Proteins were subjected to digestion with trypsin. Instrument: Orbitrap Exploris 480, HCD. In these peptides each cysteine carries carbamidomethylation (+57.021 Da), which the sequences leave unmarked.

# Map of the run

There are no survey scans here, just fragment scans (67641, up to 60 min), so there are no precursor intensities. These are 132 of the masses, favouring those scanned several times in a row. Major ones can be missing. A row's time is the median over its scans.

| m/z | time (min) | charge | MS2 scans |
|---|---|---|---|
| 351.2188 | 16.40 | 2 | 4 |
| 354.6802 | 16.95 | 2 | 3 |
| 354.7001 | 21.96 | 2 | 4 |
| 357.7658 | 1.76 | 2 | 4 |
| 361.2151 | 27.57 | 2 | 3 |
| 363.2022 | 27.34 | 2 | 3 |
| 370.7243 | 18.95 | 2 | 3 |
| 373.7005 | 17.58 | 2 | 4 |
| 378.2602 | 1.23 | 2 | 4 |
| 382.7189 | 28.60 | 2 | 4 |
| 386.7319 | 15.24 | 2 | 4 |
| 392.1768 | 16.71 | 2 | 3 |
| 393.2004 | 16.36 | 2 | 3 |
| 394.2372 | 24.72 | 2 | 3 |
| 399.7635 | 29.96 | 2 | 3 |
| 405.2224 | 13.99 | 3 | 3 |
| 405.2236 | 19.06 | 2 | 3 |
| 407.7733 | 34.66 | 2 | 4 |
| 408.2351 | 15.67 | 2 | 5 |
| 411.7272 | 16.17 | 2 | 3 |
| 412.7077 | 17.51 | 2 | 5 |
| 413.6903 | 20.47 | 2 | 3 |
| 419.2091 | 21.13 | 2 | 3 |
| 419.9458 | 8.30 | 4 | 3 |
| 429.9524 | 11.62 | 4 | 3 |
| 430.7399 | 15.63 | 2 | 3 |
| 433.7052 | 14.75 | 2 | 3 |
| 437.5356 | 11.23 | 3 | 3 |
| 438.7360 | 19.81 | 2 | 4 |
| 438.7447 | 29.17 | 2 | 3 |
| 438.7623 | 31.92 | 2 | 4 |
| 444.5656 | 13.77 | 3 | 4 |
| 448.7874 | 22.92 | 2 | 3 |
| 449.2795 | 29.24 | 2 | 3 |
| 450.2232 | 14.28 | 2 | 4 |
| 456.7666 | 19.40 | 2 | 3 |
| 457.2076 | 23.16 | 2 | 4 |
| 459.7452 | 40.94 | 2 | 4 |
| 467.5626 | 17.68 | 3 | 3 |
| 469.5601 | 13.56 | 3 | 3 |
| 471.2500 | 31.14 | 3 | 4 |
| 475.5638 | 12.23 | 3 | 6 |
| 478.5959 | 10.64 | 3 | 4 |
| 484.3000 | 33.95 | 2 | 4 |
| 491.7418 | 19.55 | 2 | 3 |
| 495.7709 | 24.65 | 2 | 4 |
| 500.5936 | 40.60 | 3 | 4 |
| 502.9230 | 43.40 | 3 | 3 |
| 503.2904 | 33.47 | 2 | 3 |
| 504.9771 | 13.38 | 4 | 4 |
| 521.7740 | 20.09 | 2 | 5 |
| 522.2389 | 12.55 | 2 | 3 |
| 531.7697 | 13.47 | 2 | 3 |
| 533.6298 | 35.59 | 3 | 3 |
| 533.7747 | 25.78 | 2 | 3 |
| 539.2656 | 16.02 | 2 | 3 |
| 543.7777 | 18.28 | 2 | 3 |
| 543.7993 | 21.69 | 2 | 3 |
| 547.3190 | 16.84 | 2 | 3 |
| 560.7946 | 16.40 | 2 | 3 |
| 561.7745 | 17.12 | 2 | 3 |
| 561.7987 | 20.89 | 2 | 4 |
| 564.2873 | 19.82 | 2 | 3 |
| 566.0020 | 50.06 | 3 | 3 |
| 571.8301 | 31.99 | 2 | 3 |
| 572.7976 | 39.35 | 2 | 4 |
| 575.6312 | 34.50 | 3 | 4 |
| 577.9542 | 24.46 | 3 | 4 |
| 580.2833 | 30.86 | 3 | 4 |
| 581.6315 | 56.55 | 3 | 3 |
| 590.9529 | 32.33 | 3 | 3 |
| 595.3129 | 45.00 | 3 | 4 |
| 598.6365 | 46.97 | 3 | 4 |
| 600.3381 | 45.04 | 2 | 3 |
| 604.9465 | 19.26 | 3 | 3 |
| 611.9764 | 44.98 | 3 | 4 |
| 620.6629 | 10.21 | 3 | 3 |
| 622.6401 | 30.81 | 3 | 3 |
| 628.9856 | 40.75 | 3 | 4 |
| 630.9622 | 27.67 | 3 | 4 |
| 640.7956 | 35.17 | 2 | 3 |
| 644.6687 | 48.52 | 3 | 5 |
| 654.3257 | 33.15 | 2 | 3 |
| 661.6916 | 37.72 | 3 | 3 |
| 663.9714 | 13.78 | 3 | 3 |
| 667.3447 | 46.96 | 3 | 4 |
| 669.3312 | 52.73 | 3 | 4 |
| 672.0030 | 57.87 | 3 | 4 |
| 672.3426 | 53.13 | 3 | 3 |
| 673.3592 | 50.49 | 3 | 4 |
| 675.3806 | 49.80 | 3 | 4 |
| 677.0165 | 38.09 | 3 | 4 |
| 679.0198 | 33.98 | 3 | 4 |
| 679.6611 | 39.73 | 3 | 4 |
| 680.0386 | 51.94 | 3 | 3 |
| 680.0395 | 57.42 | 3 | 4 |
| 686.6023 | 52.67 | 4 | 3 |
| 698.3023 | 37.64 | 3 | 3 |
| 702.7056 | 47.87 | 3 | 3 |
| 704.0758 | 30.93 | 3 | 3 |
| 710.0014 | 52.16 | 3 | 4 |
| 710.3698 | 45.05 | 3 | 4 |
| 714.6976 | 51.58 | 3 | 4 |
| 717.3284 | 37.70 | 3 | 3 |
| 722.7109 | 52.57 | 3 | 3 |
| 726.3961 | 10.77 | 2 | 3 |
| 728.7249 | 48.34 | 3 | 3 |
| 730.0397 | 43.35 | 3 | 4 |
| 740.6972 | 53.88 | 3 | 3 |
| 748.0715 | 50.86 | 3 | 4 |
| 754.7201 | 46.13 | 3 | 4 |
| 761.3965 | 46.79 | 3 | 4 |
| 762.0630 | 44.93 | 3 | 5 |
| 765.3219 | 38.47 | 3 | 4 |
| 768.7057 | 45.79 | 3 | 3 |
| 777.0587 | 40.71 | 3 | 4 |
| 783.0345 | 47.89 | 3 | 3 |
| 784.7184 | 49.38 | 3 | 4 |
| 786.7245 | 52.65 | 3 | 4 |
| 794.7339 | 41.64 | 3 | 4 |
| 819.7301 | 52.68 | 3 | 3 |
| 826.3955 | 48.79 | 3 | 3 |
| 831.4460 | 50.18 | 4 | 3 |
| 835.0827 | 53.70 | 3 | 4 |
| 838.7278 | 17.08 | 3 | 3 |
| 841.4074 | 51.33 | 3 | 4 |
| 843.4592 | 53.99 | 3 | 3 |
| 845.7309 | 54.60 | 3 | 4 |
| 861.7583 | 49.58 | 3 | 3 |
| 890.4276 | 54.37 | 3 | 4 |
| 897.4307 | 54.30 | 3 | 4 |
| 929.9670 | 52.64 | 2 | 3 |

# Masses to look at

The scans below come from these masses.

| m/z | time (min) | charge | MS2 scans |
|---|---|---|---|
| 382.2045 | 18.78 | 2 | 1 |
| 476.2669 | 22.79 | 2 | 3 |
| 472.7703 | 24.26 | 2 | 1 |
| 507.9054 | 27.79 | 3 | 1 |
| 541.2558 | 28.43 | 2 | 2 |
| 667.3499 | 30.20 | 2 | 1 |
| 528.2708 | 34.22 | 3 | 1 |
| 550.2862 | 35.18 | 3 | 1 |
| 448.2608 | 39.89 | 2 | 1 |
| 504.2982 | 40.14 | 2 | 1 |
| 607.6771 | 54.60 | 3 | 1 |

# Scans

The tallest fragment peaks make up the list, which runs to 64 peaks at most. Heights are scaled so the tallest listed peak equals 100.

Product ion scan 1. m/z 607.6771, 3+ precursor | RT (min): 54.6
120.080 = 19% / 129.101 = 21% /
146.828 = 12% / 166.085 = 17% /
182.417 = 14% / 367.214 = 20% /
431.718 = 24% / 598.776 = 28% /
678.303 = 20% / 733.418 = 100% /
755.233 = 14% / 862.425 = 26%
Assignments:
129.101 y1-H2O
367.214 y7++
678.303 b6
733.418 y7
862.425 b8
Putative peptide: QGTEYVIALIPLGGYVK
P(correct): 0.60

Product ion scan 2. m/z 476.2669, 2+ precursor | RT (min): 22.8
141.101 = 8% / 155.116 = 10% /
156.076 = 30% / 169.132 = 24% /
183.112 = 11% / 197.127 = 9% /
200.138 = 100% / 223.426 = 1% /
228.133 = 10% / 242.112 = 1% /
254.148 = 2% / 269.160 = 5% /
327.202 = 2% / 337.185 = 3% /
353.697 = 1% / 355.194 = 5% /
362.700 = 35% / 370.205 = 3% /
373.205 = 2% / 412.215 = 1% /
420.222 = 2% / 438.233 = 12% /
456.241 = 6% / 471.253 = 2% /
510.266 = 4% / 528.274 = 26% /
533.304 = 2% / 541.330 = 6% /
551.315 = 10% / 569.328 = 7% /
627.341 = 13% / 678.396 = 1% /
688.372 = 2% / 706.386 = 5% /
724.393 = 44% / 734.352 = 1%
Assignments:
156.076 y1
169.132 int PV-CO
197.127 int PV
200.138 a2
228.133 b2
254.148 int PVG
269.160 y2
353.697 y7-H2O++
355.194 int PVGT
362.700 y7++
370.205 y3
373.205 int GTTI
456.241 int PVGTT
471.253 y4
510.266 y5-H2O
528.274 y5
569.328 int PVGTTI
627.341 y6
706.386 y7-H2O
724.393 y7
Putative peptide: NIPVGTTIH
P(correct): 0.99

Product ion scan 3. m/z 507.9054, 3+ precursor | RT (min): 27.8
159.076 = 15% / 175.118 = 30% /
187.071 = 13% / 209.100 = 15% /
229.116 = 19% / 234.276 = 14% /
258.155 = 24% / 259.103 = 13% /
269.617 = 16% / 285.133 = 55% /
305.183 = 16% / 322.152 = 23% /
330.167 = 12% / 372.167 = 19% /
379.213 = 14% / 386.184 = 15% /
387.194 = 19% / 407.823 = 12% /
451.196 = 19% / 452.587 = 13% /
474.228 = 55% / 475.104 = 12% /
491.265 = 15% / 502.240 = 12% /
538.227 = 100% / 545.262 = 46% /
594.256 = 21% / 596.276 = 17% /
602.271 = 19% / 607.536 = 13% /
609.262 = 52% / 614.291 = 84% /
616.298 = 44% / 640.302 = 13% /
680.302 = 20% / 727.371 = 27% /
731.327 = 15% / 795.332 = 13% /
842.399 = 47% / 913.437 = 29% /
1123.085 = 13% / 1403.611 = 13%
Assignments:
159.076 int AS
175.118 y1
187.071 int DA
229.116 int LD
258.155 y2-CH4SO
269.617 y4++
285.133 b2
322.152 y2
330.167 int TLD
386.184 b3
387.194 y3-CH4SO
451.196 y3
474.228 y4-CH4SO
538.227 y4
545.262 y5-CH4SO
596.276 b5-H2O
609.262 y5
614.291 b5
616.298 y6-CH4SO
680.302 y6
727.371 b6
731.327 y7-CH4SO
795.332 y7
842.399 b7
913.437 b8
Putative peptide: FHTLDIDAASEM[Oxidation]R
P(correct): 0.99

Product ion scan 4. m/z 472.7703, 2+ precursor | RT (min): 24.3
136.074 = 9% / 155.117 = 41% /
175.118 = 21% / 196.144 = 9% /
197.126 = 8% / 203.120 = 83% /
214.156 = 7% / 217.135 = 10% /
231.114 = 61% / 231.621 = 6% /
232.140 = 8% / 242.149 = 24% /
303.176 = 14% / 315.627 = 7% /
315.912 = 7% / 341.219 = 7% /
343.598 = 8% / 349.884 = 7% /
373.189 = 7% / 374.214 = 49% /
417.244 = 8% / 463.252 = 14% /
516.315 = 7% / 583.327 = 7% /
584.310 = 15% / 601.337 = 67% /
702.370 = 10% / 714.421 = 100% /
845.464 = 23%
Assignments:
175.118 y1
203.120 a2
214.156 int LQ-CO
231.114 b2
232.140 y2
242.149 int LQ
303.176 y3
341.219 int LQV
373.189 int MLQ
374.214 y4
584.310 y6-NH3
601.337 y6
714.421 y7
845.464 y8
Putative peptide: VMLQVAAGR
P(correct): 0.99

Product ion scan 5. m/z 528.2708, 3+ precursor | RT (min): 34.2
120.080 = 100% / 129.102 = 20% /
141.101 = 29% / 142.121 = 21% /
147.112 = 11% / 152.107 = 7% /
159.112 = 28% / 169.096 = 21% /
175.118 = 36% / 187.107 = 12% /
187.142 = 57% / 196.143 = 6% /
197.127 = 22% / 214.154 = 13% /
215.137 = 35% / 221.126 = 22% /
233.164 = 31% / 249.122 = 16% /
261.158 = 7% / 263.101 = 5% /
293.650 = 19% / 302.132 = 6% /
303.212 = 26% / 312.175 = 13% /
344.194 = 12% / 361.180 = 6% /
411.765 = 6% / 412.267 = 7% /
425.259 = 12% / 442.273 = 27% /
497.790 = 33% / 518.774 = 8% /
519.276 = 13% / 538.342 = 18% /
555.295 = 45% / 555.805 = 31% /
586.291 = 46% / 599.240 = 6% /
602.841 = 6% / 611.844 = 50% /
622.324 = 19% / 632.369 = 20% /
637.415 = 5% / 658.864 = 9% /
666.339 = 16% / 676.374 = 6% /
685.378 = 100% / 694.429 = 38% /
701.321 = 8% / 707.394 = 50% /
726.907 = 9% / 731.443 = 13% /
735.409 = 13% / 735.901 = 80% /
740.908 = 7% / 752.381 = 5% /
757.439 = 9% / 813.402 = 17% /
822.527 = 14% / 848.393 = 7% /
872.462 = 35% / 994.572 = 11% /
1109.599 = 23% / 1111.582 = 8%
Assignments:
120.080 imm. F
175.118 y1
293.650 y5++
361.180 y3
586.291 y5
622.324 b7
701.321 y6
735.409 b8
848.393 y7
Putative peptide: HLGTVGGLFDPQGER
P(correct): 0.90

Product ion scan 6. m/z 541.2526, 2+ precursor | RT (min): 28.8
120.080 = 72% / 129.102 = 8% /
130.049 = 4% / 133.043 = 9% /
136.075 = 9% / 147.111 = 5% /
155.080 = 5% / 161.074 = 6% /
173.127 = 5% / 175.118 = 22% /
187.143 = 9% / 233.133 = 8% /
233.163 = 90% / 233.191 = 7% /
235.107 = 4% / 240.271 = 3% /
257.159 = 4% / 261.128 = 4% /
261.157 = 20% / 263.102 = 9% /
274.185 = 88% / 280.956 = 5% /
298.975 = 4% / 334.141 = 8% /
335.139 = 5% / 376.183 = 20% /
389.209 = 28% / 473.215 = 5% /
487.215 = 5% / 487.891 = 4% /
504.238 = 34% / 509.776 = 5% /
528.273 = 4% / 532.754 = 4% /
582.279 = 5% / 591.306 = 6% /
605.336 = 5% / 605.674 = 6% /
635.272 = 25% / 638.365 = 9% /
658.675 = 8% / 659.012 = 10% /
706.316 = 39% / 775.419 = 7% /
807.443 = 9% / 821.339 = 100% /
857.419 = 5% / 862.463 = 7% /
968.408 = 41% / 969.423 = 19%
Assignments:
120.080 imm. F
175.118 y1
233.163 a2
235.107 int FD-CO
257.159 y2-NH3
261.157 b2
263.102 int FD
274.185 y2
376.183 b3
389.209 y3
487.215 y4-NH3
504.238 y4
635.272 y5
706.316 y6
821.339 y7
968.408 y8
Putative peptide: IFDAMN[Deamidated]DVR
P(correct): 0.99

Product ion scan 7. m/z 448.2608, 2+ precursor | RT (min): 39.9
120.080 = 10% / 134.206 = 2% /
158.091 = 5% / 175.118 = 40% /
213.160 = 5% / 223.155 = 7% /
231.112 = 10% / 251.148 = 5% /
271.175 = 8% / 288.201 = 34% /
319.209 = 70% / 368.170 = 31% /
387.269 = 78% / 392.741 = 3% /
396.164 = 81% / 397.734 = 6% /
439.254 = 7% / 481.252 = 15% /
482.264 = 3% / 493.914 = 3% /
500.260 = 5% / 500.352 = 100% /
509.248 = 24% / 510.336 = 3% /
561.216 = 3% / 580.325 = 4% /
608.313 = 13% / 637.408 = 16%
Assignments:
120.080 imm. F
158.091 y1-NH3
175.118 y1
213.160 int LV
223.155 int HL-CO
231.112 a2
251.148 int HL
271.175 y2-NH3
288.201 y2
319.209 y5++
368.170 a3
387.269 y3
392.741 y6++
396.164 b3
439.254 precursor-H2O++
481.252 a4
500.352 y4
509.248 b4
608.313 b5
637.408 y5
Putative peptide: [Gln->pyro-Glu]-QFHLVLR
P(correct): 0.99

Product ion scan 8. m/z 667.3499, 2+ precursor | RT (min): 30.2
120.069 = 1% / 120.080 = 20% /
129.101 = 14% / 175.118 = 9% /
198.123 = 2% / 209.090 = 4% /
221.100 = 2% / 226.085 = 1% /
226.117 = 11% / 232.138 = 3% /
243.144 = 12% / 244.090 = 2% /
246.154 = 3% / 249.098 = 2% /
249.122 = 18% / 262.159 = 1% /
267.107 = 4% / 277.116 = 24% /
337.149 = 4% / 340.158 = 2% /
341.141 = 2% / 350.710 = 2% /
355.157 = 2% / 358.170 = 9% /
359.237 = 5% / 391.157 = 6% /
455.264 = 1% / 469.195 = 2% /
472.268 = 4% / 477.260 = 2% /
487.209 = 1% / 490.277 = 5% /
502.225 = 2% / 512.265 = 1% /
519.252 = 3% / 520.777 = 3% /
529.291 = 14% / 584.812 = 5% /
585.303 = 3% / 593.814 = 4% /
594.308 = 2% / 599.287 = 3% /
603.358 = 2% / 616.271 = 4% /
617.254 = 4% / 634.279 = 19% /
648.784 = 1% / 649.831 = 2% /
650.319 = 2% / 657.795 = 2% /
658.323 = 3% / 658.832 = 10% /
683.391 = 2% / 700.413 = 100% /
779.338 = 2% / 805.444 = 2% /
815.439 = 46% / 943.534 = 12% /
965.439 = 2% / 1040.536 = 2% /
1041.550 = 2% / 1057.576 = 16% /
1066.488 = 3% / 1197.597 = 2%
Assignments:
120.080 imm. F
175.118 y1
243.144 int NK
244.090 int EN
246.154 y2
249.122 a2
277.116 b2
350.710 y6++
358.170 int NKD
359.237 y3
391.157 b3
455.264 int PLML
472.268 y8++
487.209 int ENKD
490.277 y4
502.225 b4-NH3
519.252 b4
520.777 y9-NH3++
529.291 y9++
584.812 y10-H2O++
585.303 y10-NH3++
593.814 y10++
603.358 y5
616.271 b5-H2O
617.254 b5-NH3
634.279 b5
658.832 precursor-NH3++
683.391 y6-NH3
700.413 y6
815.439 y7
943.534 y8
1057.576 y9
Putative peptide: FENKDPLMLAR
P(correct): 0.99

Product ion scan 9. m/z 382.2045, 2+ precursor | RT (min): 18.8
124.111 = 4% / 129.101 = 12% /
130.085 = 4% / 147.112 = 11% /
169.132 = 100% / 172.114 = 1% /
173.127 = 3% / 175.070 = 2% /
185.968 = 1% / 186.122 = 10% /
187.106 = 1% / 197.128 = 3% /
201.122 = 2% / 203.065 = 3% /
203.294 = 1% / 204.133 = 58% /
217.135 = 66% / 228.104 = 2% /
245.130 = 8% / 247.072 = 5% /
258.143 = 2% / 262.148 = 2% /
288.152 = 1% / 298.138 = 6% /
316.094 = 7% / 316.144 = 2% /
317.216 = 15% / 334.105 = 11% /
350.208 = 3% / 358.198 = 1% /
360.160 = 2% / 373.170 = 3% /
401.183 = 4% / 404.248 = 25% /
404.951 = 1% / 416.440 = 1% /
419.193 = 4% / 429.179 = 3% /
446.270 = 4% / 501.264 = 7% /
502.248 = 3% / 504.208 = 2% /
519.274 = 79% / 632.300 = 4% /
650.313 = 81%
Assignments:
129.101 y1-H2O
130.085 y1-NH3
147.112 y1
173.127 int SI-CO
175.070 int DS-CO
186.122 y2-H2O
187.106 y2-NH3
201.122 int SI
203.065 int DS
204.133 y2
217.135 a2
245.130 b2
247.072 int MD
258.143 int SIG
316.094 int MDS-H2O
317.216 y3
334.105 int MDS
360.160 b3
373.170 int DSIG
404.248 y4
429.179 b4-H2O
501.264 y5-H2O
502.248 y5-NH3
519.274 y5
632.300 y6-H2O
650.313 y6
Putative peptide: LMDSIGK
P(correct): 0.99

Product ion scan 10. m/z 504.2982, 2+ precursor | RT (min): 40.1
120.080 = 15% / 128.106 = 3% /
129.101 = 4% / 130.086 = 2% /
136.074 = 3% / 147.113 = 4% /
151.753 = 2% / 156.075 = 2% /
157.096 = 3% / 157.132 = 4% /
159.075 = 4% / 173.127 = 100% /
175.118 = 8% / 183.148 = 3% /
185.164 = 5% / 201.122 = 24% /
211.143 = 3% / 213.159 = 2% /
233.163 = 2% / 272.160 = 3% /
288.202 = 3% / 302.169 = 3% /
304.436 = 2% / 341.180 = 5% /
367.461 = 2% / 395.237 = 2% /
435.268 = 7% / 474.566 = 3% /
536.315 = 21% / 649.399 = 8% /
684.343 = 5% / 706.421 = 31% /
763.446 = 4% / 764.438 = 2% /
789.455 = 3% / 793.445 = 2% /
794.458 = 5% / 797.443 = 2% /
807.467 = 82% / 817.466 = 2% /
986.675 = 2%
Assignments:
120.080 imm. F
159.075 int TG
173.127 a2
175.118 y1
201.122 b2
272.160 int ITG
288.202 y2
302.169 b3
341.180 b4-H2O
435.268 y3
536.315 y4
649.399 y5
706.421 y6
789.455 y7-H2O
807.467 y7
Putative peptide: SITGLTFIR
P(correct): 0.99

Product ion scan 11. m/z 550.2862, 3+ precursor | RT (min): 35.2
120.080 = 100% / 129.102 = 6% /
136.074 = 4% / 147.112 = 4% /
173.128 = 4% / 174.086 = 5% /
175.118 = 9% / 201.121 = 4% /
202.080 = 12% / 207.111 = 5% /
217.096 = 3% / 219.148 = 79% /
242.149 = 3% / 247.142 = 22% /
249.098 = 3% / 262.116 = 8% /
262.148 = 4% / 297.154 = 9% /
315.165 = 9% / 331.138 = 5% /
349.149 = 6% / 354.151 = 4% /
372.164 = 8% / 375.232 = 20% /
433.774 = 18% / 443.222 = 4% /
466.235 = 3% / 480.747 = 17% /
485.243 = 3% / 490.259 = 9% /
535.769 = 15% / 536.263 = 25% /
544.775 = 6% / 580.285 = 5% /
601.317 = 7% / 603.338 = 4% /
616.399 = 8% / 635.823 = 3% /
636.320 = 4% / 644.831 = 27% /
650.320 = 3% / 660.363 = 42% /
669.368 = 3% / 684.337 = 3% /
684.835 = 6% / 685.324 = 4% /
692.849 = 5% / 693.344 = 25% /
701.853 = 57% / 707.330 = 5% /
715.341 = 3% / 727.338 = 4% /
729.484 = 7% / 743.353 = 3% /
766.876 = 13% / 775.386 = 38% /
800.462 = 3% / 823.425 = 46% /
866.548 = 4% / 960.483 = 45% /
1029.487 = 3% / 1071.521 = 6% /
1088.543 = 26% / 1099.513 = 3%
Assignments:
120.080 imm. F
136.074 imm. Y
173.128 int SI-CO
174.086 int NS-CO
175.118 y1
201.121 int SI
202.080 int NS
219.148 a2
242.149 int IQ
247.142 b2
262.116 int FN
262.148 y2
297.154 int NSI-H2O
315.165 int NSI
331.138 int FNS-H2O
349.149 int FNS
375.232 y3
443.222 int NSIQ
466.235 int SIQH
480.747 y8++
490.259 y4
535.769 y9-H2O++
536.263 y9-NH3++
544.775 y9++
601.317 y10++
603.338 y5
635.823 y11-H2O++
636.320 y11-NH3++
644.831 y11++
660.363 y6
692.849 y12-H2O++
693.344 y12-NH3++
701.853 y12++
766.876 y13-NH3++
775.386 y13++
823.425 y7
960.483 y8
1071.521 y9-NH3
1088.543 y9
Putative peptide: VFNSIQHYGLDISR
P(correct): 0.99

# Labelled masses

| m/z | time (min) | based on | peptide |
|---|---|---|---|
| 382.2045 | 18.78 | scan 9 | LMDSIGK |
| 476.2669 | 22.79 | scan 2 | NIPVGTTIH |
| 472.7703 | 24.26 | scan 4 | VMLQVAAGR |
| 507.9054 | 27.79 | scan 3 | FHTLDIDAASEM[Oxidation]R |
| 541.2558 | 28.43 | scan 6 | IFDAMN[Deamidated]DVR |
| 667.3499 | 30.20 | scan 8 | FENKDPLMLAR |
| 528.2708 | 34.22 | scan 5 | HLGTVGGLFDPQGER |
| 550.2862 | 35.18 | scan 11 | VFNSIQHYGLDISR |
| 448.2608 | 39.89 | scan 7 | [Gln->pyro-Glu]-QFHLVLR |
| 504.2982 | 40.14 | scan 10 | SITGLTFIR |
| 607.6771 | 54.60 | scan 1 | QGTEYVIALIPLGGYVK (uncertain) |